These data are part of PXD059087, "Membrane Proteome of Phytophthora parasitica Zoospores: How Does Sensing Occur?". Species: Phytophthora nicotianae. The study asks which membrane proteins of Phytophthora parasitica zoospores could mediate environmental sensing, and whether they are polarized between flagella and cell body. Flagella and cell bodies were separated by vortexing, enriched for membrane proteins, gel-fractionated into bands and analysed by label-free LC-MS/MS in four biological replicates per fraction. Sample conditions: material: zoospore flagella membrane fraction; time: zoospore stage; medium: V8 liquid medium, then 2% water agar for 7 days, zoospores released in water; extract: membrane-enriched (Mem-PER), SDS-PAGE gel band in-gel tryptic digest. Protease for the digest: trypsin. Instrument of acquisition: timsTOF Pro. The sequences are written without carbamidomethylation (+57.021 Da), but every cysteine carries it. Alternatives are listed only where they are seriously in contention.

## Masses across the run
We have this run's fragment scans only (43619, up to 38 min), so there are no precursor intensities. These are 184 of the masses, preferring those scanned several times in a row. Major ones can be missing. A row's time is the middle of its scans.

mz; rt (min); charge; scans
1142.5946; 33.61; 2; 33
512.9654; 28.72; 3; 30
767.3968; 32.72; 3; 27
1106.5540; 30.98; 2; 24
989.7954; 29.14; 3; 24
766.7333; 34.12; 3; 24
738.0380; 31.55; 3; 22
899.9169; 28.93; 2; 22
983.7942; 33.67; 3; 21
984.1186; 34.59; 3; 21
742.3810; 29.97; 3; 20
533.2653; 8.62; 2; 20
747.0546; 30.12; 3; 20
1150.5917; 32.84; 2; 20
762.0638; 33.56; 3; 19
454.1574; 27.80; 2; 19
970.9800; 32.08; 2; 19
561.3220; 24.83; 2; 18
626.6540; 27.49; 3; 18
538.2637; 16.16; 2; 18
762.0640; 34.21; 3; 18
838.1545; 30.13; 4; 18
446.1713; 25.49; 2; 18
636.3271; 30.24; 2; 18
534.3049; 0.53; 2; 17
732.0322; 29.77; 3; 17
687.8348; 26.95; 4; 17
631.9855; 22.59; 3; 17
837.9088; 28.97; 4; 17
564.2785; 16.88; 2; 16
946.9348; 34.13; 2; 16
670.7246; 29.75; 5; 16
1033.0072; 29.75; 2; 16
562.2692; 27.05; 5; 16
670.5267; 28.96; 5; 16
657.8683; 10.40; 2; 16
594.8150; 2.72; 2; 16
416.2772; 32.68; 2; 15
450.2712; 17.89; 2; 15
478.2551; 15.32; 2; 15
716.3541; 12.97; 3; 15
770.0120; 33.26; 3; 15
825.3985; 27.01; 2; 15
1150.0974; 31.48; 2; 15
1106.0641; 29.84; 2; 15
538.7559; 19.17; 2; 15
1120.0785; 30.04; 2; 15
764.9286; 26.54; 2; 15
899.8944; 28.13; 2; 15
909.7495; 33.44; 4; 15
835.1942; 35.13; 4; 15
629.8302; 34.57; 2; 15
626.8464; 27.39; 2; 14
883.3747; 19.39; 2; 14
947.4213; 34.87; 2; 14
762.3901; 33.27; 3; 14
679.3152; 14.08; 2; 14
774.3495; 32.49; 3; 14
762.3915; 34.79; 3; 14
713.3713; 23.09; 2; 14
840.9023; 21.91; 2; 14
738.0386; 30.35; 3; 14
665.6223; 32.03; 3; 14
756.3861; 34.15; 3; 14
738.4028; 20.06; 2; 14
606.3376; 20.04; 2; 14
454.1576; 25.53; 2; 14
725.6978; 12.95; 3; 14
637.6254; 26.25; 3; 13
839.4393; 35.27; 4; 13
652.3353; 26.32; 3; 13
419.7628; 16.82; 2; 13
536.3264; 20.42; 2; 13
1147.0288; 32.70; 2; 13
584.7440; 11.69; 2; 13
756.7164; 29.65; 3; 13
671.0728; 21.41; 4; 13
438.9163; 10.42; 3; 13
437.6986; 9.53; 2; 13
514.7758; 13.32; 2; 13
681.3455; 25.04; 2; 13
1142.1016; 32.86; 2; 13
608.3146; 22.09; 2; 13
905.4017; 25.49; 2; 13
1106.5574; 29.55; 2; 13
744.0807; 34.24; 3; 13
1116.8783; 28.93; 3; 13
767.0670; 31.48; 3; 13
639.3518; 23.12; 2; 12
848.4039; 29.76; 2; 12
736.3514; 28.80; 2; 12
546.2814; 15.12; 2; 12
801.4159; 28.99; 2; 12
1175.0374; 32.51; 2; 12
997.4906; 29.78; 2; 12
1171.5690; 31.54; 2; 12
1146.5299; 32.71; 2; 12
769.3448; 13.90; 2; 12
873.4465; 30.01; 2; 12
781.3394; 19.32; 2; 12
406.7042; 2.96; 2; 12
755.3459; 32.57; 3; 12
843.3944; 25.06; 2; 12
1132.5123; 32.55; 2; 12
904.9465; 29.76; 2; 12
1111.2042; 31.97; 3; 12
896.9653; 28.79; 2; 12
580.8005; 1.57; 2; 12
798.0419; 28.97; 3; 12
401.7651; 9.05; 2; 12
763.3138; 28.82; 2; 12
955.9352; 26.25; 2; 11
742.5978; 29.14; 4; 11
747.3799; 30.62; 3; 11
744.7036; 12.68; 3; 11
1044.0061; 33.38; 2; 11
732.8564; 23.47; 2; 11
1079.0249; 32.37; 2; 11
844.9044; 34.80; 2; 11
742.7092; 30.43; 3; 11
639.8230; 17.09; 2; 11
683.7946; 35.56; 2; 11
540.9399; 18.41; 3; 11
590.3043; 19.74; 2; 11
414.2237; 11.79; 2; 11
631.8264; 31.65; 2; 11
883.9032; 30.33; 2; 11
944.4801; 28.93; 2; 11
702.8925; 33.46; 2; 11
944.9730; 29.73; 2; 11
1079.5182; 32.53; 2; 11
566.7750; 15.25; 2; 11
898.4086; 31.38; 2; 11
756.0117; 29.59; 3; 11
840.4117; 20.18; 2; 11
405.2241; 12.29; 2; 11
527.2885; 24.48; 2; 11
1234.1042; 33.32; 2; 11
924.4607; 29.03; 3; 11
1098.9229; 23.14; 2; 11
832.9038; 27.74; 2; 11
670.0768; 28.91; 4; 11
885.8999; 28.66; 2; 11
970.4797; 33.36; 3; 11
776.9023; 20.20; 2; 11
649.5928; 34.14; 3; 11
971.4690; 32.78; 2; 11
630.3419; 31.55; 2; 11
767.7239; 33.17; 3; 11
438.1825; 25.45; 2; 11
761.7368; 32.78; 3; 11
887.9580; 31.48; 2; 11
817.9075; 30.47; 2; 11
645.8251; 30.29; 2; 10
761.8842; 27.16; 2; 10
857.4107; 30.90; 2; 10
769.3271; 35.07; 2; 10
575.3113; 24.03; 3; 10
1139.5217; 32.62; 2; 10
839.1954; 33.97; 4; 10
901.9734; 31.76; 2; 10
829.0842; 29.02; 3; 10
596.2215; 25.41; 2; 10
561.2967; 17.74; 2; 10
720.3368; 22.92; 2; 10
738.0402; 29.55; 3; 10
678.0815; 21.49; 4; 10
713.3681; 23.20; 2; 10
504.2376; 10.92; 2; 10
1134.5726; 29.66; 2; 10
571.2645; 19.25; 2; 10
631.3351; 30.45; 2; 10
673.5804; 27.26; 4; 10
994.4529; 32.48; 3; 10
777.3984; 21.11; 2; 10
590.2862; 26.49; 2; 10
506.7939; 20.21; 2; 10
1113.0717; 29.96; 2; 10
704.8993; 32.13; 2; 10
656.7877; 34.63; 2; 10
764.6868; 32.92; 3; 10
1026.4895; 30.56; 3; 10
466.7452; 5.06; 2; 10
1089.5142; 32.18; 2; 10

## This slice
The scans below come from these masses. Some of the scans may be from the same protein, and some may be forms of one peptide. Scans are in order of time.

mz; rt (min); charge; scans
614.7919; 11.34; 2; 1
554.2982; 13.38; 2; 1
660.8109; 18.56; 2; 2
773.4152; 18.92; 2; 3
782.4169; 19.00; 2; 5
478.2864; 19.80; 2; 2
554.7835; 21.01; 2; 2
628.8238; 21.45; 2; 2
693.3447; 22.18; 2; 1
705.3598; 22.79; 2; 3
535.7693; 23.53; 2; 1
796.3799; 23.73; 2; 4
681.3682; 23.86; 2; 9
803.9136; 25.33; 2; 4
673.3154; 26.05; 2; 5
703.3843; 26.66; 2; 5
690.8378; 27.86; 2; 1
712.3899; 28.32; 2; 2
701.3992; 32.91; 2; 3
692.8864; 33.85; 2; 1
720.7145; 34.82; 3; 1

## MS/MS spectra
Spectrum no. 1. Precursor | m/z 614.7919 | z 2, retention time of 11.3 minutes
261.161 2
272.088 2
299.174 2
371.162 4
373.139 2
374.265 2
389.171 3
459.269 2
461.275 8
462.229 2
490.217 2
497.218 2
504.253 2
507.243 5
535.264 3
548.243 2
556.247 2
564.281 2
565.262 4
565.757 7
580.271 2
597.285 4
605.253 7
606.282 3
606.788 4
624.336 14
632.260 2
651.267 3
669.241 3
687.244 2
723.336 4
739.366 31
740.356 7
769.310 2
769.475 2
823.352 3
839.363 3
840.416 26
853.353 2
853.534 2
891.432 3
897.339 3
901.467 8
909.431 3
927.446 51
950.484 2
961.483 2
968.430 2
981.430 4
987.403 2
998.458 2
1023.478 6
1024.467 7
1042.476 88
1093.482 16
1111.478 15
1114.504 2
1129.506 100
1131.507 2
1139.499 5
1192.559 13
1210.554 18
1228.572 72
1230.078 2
What each peak is:
* 261.161 = y2
* 461.275 = y4
* 624.336 = y5
* 739.366 = y6
* 840.416 = y7
* 927.446 = y8
* 1042.476 = y9
* 1129.506 = y10
* 565.262 = y10 2+
* 389.171 = b4
* 490.217 = b5
* 605.253 = b6
* 968.430 = b9
* 909.431 = y8-H2O
* 1024.467 = y9-H2O
* 556.247 = y10-H2O 2+
* 371.162 = b4-H2O
* 606.282 = prec-NH3 2+
* 1228.572 = prec
Sequence: VSDSTDYSLNK
Assignment confidence: almost certain, 99%
From: Uncharacterized protein (AM587_10008044, A0A0W8BV22)

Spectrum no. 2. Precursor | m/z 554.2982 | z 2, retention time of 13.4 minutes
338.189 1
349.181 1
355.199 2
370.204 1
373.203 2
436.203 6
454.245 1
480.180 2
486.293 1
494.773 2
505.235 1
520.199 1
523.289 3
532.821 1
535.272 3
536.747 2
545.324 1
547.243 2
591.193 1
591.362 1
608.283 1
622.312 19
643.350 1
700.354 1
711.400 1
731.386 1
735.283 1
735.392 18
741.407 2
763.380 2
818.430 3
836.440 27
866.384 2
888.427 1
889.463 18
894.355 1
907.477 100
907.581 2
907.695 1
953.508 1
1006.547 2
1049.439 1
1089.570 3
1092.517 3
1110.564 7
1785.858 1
What each peak is:
* 436.203 = y4
* 535.272 = y5
* 622.312 = y6
* 735.392 = y7
* 836.440 = y8
* 907.477 = y9
* 454.245 = y9 2+
* 1006.547 = y10
* 373.203 = b4
* 486.293 = b5
* 818.430 = y8-H2O
* 889.463 = y9-H2O
* 494.773 = y10-H2O 2+
* 355.199 = b4-H2O
* 741.407 = b8-H2O
Sequence: TVATLSVSSDK
Assignment confidence: almost certain, 99%
From: Uncharacterized protein (AM587_10008044, A0A0W8BV22)

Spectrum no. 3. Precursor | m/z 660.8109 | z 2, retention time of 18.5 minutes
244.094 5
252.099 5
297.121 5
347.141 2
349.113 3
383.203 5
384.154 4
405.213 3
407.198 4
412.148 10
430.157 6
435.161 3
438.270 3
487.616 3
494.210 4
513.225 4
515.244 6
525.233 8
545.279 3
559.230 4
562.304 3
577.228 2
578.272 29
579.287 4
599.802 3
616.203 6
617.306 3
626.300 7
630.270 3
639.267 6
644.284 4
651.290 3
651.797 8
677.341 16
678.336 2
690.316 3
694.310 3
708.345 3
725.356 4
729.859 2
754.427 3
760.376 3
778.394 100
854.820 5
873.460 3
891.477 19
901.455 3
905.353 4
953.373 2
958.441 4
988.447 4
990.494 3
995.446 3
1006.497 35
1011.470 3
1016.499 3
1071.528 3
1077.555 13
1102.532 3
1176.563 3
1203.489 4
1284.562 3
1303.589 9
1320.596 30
What each peak is:
* 578.272 = y5
* 677.341 = y6
* 778.394 = y7
* 891.477 = y8
* 1006.497 = y9
* 1077.555 = y10
* 244.094 = b2
* 430.157 = b4
* 644.284 = b6
* 988.447 = b9
* 760.376 = y7-H2O
* 873.460 = y8-H2O
* 297.121 = b3-H2O
* 412.148 = b4-H2O
* 525.233 = b5-H2O
* 725.356 = b7-H2O
* 347.141 = internal-NMT
Sequence: ENADITVNMTGR
Assignment confidence: highly likely, 90%
From: 3-isopropylmalate dehydratase large subunit (AM587_10004207, W2FT40)

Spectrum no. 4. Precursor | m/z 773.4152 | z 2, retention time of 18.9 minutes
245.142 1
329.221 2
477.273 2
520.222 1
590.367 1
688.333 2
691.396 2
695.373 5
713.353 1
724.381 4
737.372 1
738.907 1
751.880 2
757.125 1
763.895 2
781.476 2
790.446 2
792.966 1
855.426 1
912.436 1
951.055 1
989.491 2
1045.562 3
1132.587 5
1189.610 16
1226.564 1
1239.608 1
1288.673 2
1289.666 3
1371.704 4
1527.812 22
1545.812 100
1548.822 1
What each peak is:
* 477.273 = y5
* 691.396 = y7
* 1045.562 = y11
* 1132.587 = y12
* 1189.610 = y13
* 1288.673 = y14
* 695.373 = y15 2+
* 855.426 = b10
* 1371.704 = y15-H2O
* 1239.608 = b14-H2O
* 1545.812 = prec
* 1289.666 = y14 M+1
Sequence: VGTVGSD[Dehydrated]GTVTLSTAAK
Assignment confidence: less likely, 20%
Competing matches: VGTVGSDGT[Dehydrated]VTLSTAAK [less likely, 15%]; another sequence or form [more likely than not, 65%]
Same sequence; the site is what is uncertain.
From: Uncharacterized protein (AM587_10008044, A0A0W8BV22), if the peptide is right

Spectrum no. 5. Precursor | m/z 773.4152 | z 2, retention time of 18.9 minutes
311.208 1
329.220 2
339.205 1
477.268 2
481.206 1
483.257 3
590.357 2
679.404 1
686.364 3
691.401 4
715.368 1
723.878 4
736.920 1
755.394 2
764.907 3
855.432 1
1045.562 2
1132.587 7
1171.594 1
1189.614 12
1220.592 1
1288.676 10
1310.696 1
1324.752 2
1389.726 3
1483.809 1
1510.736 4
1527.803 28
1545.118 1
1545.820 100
What each peak is:
* 477.268 = y5
* 590.357 = y6
* 691.401 = y7
* 1045.562 = y11
* 1132.587 = y12
* 1189.614 = y13
* 1288.676 = y14
* 1389.726 = y15
* 723.878 = y16 2+
* 855.432 = b10
* 1171.594 = y13-H2O
* 686.364 = y15-H2O 2+
* 715.368 = y16-NH3 2+
* 339.205 = b4-H2O
* 483.257 = b6-H2O
* 764.907 = prec-NH3 2+
* 1545.820 = prec
Sequence: VGTVGSD[Dehydrated]GTVTLSTAAK
Assignment confidence: about even, 45%
Competing matches: VGTVGSDGT[Dehydrated]VTLSTAAK [less likely, 35%]; another sequence or form [less likely, 20%]
Same sequence; the site is what is uncertain.
From: Uncharacterized protein (AM587_10008044, A0A0W8BV22)

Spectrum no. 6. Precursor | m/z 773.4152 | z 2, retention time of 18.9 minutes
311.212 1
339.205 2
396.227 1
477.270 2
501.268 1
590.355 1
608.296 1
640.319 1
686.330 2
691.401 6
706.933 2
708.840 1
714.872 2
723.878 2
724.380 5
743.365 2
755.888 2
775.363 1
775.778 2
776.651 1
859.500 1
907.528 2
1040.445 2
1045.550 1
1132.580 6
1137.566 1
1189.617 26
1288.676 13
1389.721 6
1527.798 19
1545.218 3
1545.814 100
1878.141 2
What each peak is:
* 477.270 = y5
* 590.355 = y6
* 691.401 = y7
* 1045.550 = y11
* 1132.580 = y12
* 1189.617 = y13
* 1288.676 = y14
* 1389.721 = y15
* 723.878 = y16 2+
* 501.268 = b6
* 714.872 = y16-H2O 2+
* 339.205 = b4-H2O
* 396.227 = b5-H2O
* 1545.814 = prec
Sequence: VGTVGSD[Dehydrated]GTVTLSTAAK
Assignment confidence: about even, 50%
Competing matches: VGTVGSDGT[Dehydrated]VTLSTAAK [less likely, 35%]; another sequence or form [less likely, 15%]
Same sequence; the site is what is uncertain.
From: Uncharacterized protein (AM587_10008044, A0A0W8BV22)

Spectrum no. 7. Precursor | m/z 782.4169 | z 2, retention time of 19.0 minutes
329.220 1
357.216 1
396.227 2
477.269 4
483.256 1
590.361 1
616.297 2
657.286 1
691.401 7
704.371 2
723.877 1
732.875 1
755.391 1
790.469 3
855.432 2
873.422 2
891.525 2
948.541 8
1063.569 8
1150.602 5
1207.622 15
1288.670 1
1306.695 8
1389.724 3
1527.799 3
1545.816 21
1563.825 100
What each peak is:
* 477.269 = y5
* 590.361 = y6
* 691.401 = y7
* 790.469 = y8
* 891.525 = y9
* 948.541 = y10
* 1063.569 = y11
* 1150.602 = y12
* 1207.622 = y13
* 1306.695 = y14
* 704.371 = y15 2+
* 732.875 = y16 2+
* 357.216 = b4
* 616.297 = b7
* 873.422 = b10
* 1288.670 = y14-H2O
* 1389.724 = y15-H2O
* 723.877 = y16-H2O 2+
* 396.227 = b5-H2O
* 483.256 = b6-H2O
* 855.432 = b10-H2O
* 329.220 = a4
* 1563.825 = prec
Sequence: VGTVGSDGTVTLSTAAK
Assignment confidence: almost certain, 99%
From: Uncharacterized protein (AM587_10008044, A0A0W8BV22)

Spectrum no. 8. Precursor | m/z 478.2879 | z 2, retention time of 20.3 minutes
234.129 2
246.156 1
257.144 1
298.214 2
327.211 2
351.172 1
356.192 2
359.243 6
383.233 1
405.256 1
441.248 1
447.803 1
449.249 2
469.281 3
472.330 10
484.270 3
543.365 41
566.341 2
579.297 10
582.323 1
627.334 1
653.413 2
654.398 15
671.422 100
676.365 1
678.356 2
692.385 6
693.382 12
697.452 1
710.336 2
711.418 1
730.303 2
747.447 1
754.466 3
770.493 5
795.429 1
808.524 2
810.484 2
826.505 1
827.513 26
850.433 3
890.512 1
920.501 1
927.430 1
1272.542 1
What each peak is:
* 246.156 = y2
* 359.243 = y3
* 472.330 = y4
* 543.365 = y5
* 671.422 = y6
* 770.493 = y7
* 827.513 = y8
* 654.398 = y6-NH3
* 810.484 = y8-NH3
* 469.281 = prec-H2O 2+
* 298.214 = internal-ALI
* 356.192 = internal-AGVQ
Sequence: GAGVQALIAR
Assignment confidence: almost certain, 99%
From: 3-isopropylmalate dehydratase large subunit (AM587_10004207, W2FT40)

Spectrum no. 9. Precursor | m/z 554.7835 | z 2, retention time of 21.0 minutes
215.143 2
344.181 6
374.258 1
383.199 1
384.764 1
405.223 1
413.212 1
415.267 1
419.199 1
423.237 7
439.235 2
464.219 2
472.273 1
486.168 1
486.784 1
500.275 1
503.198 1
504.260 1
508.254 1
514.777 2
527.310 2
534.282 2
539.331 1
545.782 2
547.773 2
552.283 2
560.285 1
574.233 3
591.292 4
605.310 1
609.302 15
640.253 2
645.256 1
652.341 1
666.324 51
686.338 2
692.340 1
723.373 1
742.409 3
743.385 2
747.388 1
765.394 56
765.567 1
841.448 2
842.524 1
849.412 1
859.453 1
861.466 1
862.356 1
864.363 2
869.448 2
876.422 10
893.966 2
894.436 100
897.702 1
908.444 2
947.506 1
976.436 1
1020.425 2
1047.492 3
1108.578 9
What each peak is:
* 423.237 = y3
* 552.283 = y4
* 609.302 = y5
* 666.324 = y6
* 765.394 = y7
* 383.199 = y7 2+
* 894.436 = y8
* 504.260 = y9 2+
* 215.143 = b2
* 344.181 = b3
* 500.275 = b5
* 686.338 = b7
* 405.223 = y3-H2O
* 591.292 = y5-H2O
* 747.388 = y7-H2O
* 876.422 = y8-H2O
* 545.782 = prec-H2O 2+
Sequence: TIEVGGETFR
Assignment confidence: almost certain, 99%
From: 3-isopropylmalate dehydratase large subunit (AM587_10004207, W2FT40)

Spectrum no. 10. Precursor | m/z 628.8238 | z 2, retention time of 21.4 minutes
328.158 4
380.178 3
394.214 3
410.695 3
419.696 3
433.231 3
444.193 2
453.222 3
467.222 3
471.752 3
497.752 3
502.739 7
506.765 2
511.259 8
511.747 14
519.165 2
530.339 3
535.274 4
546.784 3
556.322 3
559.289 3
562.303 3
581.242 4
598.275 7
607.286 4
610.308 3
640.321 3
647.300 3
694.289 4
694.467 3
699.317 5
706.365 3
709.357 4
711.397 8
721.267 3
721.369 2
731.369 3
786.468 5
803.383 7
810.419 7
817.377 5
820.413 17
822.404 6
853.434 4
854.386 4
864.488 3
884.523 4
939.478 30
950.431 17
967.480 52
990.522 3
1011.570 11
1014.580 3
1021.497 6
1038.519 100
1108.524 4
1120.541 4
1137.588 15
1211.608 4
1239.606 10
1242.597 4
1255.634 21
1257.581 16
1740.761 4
What each peak is:
* 706.365 = b6
* 820.413 = b7
* 967.480 = b8
* 1038.519 = b9
* 1137.588 = b10
* 803.383 = b7-NH3
* 1021.497 = b9-NH3
Sequence: NNVLHQNFAVT
Assignment confidence: almost certain, 99%
From: Uncharacterized protein (AM587_10008044, A0A0W8BV22)

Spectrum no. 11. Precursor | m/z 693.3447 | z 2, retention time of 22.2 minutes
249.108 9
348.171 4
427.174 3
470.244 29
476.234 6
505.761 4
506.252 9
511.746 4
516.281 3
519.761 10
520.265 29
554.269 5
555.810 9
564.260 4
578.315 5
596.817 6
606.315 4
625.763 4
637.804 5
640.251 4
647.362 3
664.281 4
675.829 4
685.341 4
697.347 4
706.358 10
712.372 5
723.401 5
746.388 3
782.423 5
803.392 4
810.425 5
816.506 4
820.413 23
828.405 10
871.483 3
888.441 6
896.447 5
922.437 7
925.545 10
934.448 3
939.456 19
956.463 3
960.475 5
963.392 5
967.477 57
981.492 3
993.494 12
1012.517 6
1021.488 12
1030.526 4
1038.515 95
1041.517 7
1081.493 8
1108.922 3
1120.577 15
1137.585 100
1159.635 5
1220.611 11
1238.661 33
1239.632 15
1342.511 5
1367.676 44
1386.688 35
Relative to scan 10, the neutral mass is about 129.04 Da heavier. Shared peaks include that scan's b6, b7, b8, b9 and b10.
What each peak is:
* 249.108 = y2
* 348.171 = y3
* 578.315 = b5
* 706.358 = b6
* 820.413 = b7
* 967.477 = b8
* 1038.515 = b9
* 519.761 = b9 2+
* 1137.585 = b10
* 1041.517 = y9-NH3
* 803.392 = b7-NH3
* 1021.488 = b9-NH3
* 1220.611 = b11-H2O
Sequence: NNVLHQNFAVTE
Assignment confidence: almost certain, 99%
From: Uncharacterized protein (AM587_10008044, A0A0W8BV22)

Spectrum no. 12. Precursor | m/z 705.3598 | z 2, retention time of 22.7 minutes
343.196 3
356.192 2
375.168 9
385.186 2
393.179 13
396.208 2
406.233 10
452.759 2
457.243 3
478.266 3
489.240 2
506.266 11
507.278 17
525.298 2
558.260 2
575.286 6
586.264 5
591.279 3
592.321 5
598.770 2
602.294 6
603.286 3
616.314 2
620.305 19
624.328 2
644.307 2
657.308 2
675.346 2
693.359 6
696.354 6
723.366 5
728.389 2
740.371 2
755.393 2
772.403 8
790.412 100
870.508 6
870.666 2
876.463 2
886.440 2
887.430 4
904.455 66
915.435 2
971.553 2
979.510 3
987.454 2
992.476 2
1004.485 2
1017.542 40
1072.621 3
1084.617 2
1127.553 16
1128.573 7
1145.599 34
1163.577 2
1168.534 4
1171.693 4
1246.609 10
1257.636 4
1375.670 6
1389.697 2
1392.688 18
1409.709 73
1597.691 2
What each peak is:
* 406.233 = y4
* 507.278 = y5
* 693.359 = y6
* 790.412 = y7
* 904.455 = y8
* 1017.542 = y9
* 1145.599 = y10
* 393.179 = b3
* 506.266 = b4
* 620.305 = b5
* 1004.485 = b8
* 675.346 = y6-H2O
* 772.403 = y7-H2O
* 886.440 = y8-H2O
* 887.430 = y8-NH3
* 1128.573 = y10-NH3
* 375.168 = b3-H2O
* 489.240 = b4-NH3
* 602.294 = b5-H2O
* 603.286 = b5-NH3
* 987.454 = b8-NH3
* 478.266 = a4
* 696.354 = prec-H2O 2+
* 1409.709 = prec
* 343.196 = internal-TQL
* 356.192 = internal-QLN
* 385.186 = internal-PWT
* 457.243 = internal-TQLN
* 644.307 = internal-PWTGTT
Sequence: YTQLNPWTGTTK
Assignment confidence: almost certain, 99%
From: Uncharacterized protein (AM587_10008044, A0A0W8BV22)

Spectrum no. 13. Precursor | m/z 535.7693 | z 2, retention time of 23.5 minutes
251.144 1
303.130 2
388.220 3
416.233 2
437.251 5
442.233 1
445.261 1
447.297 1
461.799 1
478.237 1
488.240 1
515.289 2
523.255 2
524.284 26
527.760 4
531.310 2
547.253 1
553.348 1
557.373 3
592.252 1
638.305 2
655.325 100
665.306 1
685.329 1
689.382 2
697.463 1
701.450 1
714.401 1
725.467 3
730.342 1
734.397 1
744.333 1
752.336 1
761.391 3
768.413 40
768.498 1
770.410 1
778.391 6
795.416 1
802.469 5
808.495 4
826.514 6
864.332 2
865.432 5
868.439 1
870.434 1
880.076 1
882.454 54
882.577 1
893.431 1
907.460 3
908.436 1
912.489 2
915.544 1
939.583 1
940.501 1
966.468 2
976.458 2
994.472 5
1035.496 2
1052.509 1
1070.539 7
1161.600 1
What each peak is:
* 437.251 = y3
* 524.284 = y4
* 655.325 = y5
* 768.413 = y6
* 882.454 = y7
* 303.130 = b3
* 547.253 = b5
* 638.305 = y5-NH3
* 865.432 = y7-NH3
* 966.468 = y8-NH3
* 1070.539 = prec
Sequence: STNIMSYVR
Assignment confidence: almost certain, 99%
From: Uncharacterized protein (AM587_10008044, A0A0W8BV22)

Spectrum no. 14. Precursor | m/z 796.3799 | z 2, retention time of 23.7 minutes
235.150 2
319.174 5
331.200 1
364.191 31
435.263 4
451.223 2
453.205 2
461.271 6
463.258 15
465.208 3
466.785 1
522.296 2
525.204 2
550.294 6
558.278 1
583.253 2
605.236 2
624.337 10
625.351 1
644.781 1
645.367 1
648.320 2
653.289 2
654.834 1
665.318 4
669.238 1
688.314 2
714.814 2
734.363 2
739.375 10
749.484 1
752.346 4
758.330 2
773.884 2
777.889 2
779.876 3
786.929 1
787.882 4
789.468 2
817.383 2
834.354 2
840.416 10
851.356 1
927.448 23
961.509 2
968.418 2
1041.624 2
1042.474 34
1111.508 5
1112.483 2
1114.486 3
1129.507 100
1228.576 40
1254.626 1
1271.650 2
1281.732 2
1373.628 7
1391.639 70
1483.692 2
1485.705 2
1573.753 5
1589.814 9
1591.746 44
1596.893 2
Relative to scan 1, the neutral mass is about 363.18 Da heavier. Shared peaks include that scan's y4, y5, y6, y7, y8, y9 and y10. Shifted by that mass: that scan's b4 to 752.346 (b7 here), b6 to 968.418 (b9 here).
What each peak is:
* 461.271 = y4
* 624.337 = y5
* 739.375 = y6
* 840.416 = y7
* 927.448 = y8
* 1042.474 = y9
* 1129.507 = y10
* 1228.576 = y11
* 1391.639 = y12
* 364.191 = b3
* 463.258 = b4
* 550.294 = b5
* 665.318 = b6
* 752.346 = b7
* 968.418 = b9
* 1111.508 = y10-H2O
* 1112.483 = y10-NH3
* 1373.628 = y12-H2O
* 435.263 = a4
* 522.296 = a5
Sequence: SLYVSDSTDYSLNK
Assignment confidence: almost certain, 99%
From: Uncharacterized protein (AM587_10008044, A0A0W8BV22)

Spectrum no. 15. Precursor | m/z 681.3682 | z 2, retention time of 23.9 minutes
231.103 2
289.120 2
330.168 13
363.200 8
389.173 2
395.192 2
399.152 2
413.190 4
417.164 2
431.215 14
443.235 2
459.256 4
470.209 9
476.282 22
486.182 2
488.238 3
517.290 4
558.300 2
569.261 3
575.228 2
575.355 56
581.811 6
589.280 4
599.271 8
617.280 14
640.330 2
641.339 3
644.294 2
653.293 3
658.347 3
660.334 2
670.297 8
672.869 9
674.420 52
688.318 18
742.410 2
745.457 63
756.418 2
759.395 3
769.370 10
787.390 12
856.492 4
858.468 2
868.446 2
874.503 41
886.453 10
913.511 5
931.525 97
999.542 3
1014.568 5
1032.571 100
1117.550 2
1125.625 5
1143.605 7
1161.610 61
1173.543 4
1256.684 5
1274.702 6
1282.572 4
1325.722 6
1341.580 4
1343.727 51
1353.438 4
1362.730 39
What each peak is:
* 363.200 = y3
* 476.282 = y4
* 575.355 = y5
* 674.420 = y6
* 745.457 = y7
* 874.503 = y8
* 931.525 = y9
* 1032.571 = y10
* 1161.610 = y11
* 1274.702 = y12
* 330.168 = b3
* 431.215 = b4
* 488.238 = b5
* 617.280 = b6
* 688.318 = b7
* 787.390 = b8
* 886.453 = b9
* 999.542 = b10
* 459.256 = y4-NH3
* 856.492 = y8-H2O
* 913.511 = y9-H2O
* 1014.568 = y10-H2O
* 1143.605 = y11-H2O
* 1256.684 = y12-H2O
* 599.271 = b6-H2O
* 769.370 = b8-H2O
* 868.446 = b9-H2O
* 759.395 = a8
* 417.164 = internal-ETGE
Sequence: SLETGEAVVLTSR
Assignment confidence: almost certain, 99%
From: Uncharacterized protein (AM587_10008044, A0A0W8BV22)

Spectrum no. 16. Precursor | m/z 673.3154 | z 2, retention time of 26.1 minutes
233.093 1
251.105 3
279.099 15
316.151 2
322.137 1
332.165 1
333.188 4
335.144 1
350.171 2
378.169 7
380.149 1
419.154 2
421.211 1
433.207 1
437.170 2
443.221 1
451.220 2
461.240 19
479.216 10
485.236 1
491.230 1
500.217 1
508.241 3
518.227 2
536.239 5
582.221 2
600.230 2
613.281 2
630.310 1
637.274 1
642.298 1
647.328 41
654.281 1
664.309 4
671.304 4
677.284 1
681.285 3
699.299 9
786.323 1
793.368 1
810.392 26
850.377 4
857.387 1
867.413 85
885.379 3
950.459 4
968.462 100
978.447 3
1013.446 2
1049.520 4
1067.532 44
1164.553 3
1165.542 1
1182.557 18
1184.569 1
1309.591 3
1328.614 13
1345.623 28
What each peak is:
* 333.188 = y3
* 647.328 = y5
* 810.392 = y6
* 867.413 = y7
* 968.462 = y8
* 1067.532 = y9
* 1182.557 = y10
* 279.099 = b2
* 378.169 = b3
* 479.216 = b4
* 536.239 = b5
* 699.299 = b6
* 885.379 = b7
* 1013.446 = b8
* 630.310 = y5-NH3
* 793.368 = y6-NH3
* 850.377 = y7-NH3
* 950.459 = y8-H2O
* 1049.520 = y9-H2O
* 1164.553 = y10-H2O
* 1165.542 = y10-NH3
* 518.227 = b5-H2O
* 681.285 = b6-H2O
* 251.105 = a2
* 350.171 = a3
* 451.220 = a4
* 508.241 = a5
* 671.304 = a6
* 857.387 = a7
* 664.309 = prec-H2O 2+
* 1345.623 = prec
* 316.151 = internal-DVT
* 421.211 = internal-VTGY
Sequence: YDVTGYWQSAR
Assignment confidence: almost certain, 99%
From: Uncharacterized protein (AM587_10008044, A0A0W8BV22)

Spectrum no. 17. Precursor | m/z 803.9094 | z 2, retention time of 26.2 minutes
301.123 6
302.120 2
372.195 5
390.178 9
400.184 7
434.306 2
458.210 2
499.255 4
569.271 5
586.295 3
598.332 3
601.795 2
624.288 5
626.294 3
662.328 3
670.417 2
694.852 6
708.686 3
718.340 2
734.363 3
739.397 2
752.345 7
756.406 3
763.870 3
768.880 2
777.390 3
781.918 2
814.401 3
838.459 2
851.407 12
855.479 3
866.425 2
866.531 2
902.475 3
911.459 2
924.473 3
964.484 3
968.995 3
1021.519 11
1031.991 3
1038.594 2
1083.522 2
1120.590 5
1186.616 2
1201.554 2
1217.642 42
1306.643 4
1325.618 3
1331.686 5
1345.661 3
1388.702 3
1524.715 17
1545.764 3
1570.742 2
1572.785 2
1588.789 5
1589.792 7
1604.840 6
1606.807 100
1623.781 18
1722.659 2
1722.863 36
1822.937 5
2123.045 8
What each peak is:
* 624.288 = y6
* 752.345 = y7
* 851.407 = y8
* 964.484 = y9
* 1021.519 = y10
* 1120.590 = y11
* 1217.642 = y12
* 1331.686 = y13
* 1388.702 = y14
* 694.852 = y14 2+
* 390.178 = b4
* 586.295 = b6
* 756.406 = b8
* 855.479 = b9
* 1345.661 = b14
* 569.271 = b6-NH3
* 626.294 = b7-NH3
* 838.459 = b9-NH3
* 1606.807 = prec
Sequence: AFGNPVGIVQSTSSDK
Assignment confidence: almost certain, 99%
From: Uncharacterized protein (AM587_10008044, A0A0W8BV22)

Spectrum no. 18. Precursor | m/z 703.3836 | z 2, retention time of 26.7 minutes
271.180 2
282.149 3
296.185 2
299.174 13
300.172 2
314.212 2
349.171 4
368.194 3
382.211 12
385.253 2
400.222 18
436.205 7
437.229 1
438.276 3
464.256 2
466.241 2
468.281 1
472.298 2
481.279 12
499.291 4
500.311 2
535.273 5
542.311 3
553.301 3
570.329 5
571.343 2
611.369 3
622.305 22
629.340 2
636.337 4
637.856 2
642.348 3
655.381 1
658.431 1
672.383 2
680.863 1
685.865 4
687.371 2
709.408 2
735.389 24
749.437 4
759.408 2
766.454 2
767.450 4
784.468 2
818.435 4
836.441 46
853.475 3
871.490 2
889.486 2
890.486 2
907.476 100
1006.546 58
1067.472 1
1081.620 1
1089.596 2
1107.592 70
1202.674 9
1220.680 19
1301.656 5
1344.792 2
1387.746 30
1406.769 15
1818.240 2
Compared with scan 2, this peptide measures about 298.17 Da heavier. Shared peaks include that scan's y4, y5, y6, y7, y8, y9 and y10. Shifted by that mass: scan 2's b5 to 784.468 (b8 here).
What each peak is:
* 349.171 = y3
* 436.205 = y4
* 535.273 = y5
* 622.305 = y6
* 735.389 = y7
* 368.194 = y7 2+
* 836.441 = y8
* 907.476 = y9
* 1006.546 = y10
* 1107.592 = y11
* 1220.680 = y12
* 299.174 = b3
* 400.222 = b4
* 499.291 = b5
* 570.329 = b6
* 784.468 = b8
* 871.490 = b9
* 818.435 = y8-H2O
* 1089.596 = y11-H2O
* 1202.674 = y12-H2O
* 637.856 = y13-NH3 2+
* 282.149 = b3-NH3
* 382.211 = b4-H2O
* 481.279 = b5-H2O
* 553.301 = b6-NH3
* 766.454 = b8-H2O
* 853.475 = b9-H2O
* 271.180 = a3
Sequence: NALTVATLSVSSDK
Assignment confidence: almost certain, 99%
From: Uncharacterized protein (AM587_10008044, A0A0W8BV22)

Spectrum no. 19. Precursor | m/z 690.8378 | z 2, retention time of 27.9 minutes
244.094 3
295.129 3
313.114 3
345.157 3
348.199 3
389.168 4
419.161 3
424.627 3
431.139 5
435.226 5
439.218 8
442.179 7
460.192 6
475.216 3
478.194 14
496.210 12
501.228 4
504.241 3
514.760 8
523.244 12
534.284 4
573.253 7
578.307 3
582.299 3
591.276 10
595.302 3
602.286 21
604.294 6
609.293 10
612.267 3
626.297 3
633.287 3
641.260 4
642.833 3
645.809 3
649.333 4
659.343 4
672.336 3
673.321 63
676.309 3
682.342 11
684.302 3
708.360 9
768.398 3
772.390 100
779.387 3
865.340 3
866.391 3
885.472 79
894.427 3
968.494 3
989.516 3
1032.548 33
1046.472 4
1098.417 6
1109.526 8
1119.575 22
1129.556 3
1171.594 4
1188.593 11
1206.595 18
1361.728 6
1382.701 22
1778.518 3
What each peak is:
* 439.218 = y3
* 602.286 = y4
* 673.321 = y5
* 772.390 = y6
* 885.472 = y7
* 1032.548 = y8
* 1119.575 = y9
* 1206.595 = y10
* 496.210 = b5
* 609.293 = b6
* 708.360 = b7
* 779.387 = b8
* 1188.593 = y10-H2O
* 595.302 = y10-NH3 2+
* 244.094 = b3-H2O
* 478.194 = b5-H2O
* 591.276 = b6-H2O
* 435.226 = internal-SSFI
Sequence: SSSSFIVAYYEK
Assignment confidence: almost certain, 99%
From: Uncharacterized protein (AM587_10008044, A0A0W8BV22)

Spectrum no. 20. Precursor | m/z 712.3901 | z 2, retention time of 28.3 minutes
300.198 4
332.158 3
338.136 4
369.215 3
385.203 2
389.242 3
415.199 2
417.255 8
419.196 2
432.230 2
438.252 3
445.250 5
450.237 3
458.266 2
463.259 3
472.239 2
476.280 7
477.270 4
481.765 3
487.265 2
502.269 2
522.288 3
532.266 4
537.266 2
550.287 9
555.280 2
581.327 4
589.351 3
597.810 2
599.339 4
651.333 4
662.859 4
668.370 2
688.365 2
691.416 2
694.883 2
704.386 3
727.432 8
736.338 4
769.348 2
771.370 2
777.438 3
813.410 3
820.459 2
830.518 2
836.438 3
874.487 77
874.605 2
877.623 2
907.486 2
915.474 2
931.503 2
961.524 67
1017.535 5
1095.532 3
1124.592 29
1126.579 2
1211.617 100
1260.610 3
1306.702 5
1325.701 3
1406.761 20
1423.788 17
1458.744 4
What each peak is:
* 389.242 = y3
* 476.280 = y4
* 589.351 = y5
* 777.438 = y7
* 874.487 = y8
* 961.524 = y9
* 1124.592 = y10
* 1211.617 = y11
* 662.859 = y12 2+
* 463.259 = b4
* 550.287 = b5
* 458.266 = y4-H2O
* 597.810 = y11-NH3 2+
* 1306.702 = y12-H2O
* 445.250 = b4-H2O
* 532.266 = b5-H2O
* 1017.535 = b10-H2O
* 338.136 = internal-SYS
* 599.339 = internal-PSTLSL
Sequence: VLSYSPSTLSLKE
Assignment confidence: almost certain, 99%
From: Uncharacterized protein (AM587_10008044, A0A0W8BV22)

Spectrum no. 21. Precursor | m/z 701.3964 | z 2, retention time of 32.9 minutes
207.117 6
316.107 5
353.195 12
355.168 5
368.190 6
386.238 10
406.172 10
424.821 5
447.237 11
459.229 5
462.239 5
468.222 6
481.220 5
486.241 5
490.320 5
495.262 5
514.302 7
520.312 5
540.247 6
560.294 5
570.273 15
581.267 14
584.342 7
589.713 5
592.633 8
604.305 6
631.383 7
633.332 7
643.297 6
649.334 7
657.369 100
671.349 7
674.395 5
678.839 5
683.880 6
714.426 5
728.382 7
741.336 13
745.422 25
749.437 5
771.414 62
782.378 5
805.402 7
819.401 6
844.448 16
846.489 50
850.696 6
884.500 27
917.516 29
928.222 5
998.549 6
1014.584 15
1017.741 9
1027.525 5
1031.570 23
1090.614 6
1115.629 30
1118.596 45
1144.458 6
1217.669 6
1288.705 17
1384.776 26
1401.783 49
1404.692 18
What each peak is:
* 657.369 = y6
* 771.414 = y7
* 884.500 = y8
* 1031.570 = y9
* 1118.596 = y10
* 1217.669 = y11
* 1288.705 = y12
* 631.383 = b6
* 745.422 = b7
* 1401.783 = prec
* 462.239 = internal-SFLN
Sequence: LAVSFLNPTLNGR
Assignment confidence: almost certain, 99%
From: Uncharacterized protein (AM587_10008044, A0A0W8BV22)

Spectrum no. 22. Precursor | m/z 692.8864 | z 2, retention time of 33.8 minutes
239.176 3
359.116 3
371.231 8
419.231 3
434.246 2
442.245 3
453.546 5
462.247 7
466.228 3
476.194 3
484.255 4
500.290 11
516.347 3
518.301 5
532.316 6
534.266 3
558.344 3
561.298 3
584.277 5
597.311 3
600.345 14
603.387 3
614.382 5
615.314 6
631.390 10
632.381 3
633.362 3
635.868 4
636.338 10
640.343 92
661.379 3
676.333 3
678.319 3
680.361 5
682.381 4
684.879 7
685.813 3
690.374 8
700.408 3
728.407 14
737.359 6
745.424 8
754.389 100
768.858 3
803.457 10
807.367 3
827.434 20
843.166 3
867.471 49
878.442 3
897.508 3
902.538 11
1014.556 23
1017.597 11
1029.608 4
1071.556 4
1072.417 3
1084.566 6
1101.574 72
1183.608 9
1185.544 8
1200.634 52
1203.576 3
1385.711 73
Compared with scan 21, this peptide measures about 17.02 Da lighter. Shared peaks include that scan's b6 and b7. Shifted by that mass: scan 21's y6 to 640.343, y7 to 754.389, y8 to 867.471, y9 to 1014.556, y10 to 1101.574.
What each peak is:
* 442.245 = y4
* 640.343 = y6
* 754.389 = y7
* 867.471 = y8
* 434.246 = y8 2+
* 1014.556 = y9
* 1101.574 = y10
* 1200.634 = y11
* 636.338 = y12 2+
* 371.231 = b4
* 518.301 = b5
* 631.390 = b6
* 745.424 = b7
* 737.359 = y7-NH3
* 1084.566 = y10-NH3
* 1183.608 = y11-NH3
* 500.290 = b5-H2O
* 728.407 = b7-NH3
* 603.387 = a6
Sequence: LAVSFLNPTLN[Ammonia-loss]GR
Assignment confidence: more likely than not, 70%
Competing matches: another sequence or form [less likely, 30%]
From: Uncharacterized protein (AM587_10008044, A0A0W8BV22), if the peptide is right

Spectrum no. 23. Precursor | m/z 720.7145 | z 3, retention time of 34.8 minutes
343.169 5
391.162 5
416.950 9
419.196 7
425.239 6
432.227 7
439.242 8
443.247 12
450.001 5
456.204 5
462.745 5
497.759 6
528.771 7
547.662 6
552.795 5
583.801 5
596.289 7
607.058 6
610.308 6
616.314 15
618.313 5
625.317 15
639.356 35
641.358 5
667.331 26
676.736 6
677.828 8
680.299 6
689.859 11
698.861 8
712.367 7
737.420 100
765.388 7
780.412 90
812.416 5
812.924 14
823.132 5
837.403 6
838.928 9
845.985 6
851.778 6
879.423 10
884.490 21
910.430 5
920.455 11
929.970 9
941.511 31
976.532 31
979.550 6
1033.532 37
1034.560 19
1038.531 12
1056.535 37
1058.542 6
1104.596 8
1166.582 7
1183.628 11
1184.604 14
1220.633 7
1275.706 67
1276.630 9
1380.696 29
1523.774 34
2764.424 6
What each peak is:
* 737.420 = y7
* 884.490 = y8
* 941.511 = y9
* 1056.535 = y10
* 528.771 = y10 2+
* 1184.604 = y12
* 1380.696 = y14
* 812.924 = y16 2+
* 667.331 = b6
* 780.412 = b7
* 439.242 = b8 2+
* 976.532 = b9
* 1033.532 = b10
* 1104.596 = b11
* 552.795 = b11 2+
* 610.308 = b12 2+
* 1276.630 = b13
* 712.367 = b14 2+
* 812.416 = b16 2+
* 462.745 = y9-NH3 2+
* 1038.531 = y10-H2O
* 1166.582 = y12-H2O
* 583.801 = y12-H2O 2+
* 929.970 = y18-H2O 2+
* 838.928 = b17-H2O 2+
* 920.455 = b18-H2O 2+
* 391.162 = internal-ADGF
* 419.196 = internal-DGFV
Sequence: AIVHDMLPVGADGFVTAYVGK
Assignment confidence: almost certain, 99%
From: Uncharacterized protein (AM587_10008044, A0A0W8BV22)

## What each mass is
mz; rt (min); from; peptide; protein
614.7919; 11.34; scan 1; VSDSTDYSLNK; Uncharacterized protein (A0A0W8BV22)
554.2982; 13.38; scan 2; TVATLSVSSDK; Uncharacterized protein (A0A0W8BV22)
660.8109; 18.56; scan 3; ENADITVNMTGR; 3-isopropylmalate dehydratase large subunit (W2FT40)
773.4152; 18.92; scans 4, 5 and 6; VGTVGSD[Dehydrated]GTVTLSTAAK (site uncertain); Uncharacterized protein (A0A0W8BV22)
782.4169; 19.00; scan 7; VGTVGSDGTVTLSTAAK; Uncharacterized protein (A0A0W8BV22)
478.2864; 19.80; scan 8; GAGVQALIAR; 3-isopropylmalate dehydratase large subunit (W2FT40)
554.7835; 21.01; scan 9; TIEVGGETFR; 3-isopropylmalate dehydratase large subunit (W2FT40)
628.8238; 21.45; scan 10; NNVLHQNFAVT; Uncharacterized protein (A0A0W8BV22)
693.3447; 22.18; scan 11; NNVLHQNFAVTE; Uncharacterized protein (A0A0W8BV22)
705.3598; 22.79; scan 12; YTQLNPWTGTTK; Uncharacterized protein (A0A0W8BV22)
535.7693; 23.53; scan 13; STNIMSYVR; Uncharacterized protein (A0A0W8BV22)
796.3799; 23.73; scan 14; SLYVSDSTDYSLNK; Uncharacterized protein (A0A0W8BV22)
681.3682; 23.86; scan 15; SLETGEAVVLTSR; Uncharacterized protein (A0A0W8BV22)
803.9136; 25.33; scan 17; AFGNPVGIVQSTSSDK; Uncharacterized protein (A0A0W8BV22)
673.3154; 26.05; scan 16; YDVTGYWQSAR; Uncharacterized protein (A0A0W8BV22)
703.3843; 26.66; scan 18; NALTVATLSVSSDK; Uncharacterized protein (A0A0W8BV22)
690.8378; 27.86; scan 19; SSSSFIVAYYEK; Uncharacterized protein (A0A0W8BV22)
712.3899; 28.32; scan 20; VLSYSPSTLSLKE; Uncharacterized protein (A0A0W8BV22)
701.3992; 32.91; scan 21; LAVSFLNPTLNGR; Uncharacterized protein (A0A0W8BV22)
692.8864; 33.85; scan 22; LAVSFLNPTLN[Ammonia-loss]GR (uncertain); Uncharacterized protein (A0A0W8BV22), if the peptide is right
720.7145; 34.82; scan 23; AIVHDMLPVGADGFVTAYVGK; Uncharacterized protein (A0A0W8BV22)

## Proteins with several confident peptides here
- Scans 1, 2, 5, 6, 7, 10, 11, 12, 13, 14, 15, 16, 17, 18, 19, 20, 21 and 23: 16 peptides of Uncharacterized protein (AM587_10008044, A0A0W8BV22). These scans cover residues 129-137, 162-174, 234-273, 307-318, 376-389, 425-437, 442-454, 467-501 and 503-530 of its 604 residues. Scans 4 and 22 may belong here too.
- Scans 3, 8 and 9: 3 peptides of 3-isopropylmalate dehydratase large subunit (AM587_10004207, W2FT40). These scans cover residues 571-580 and 611-632 of its 700 residues.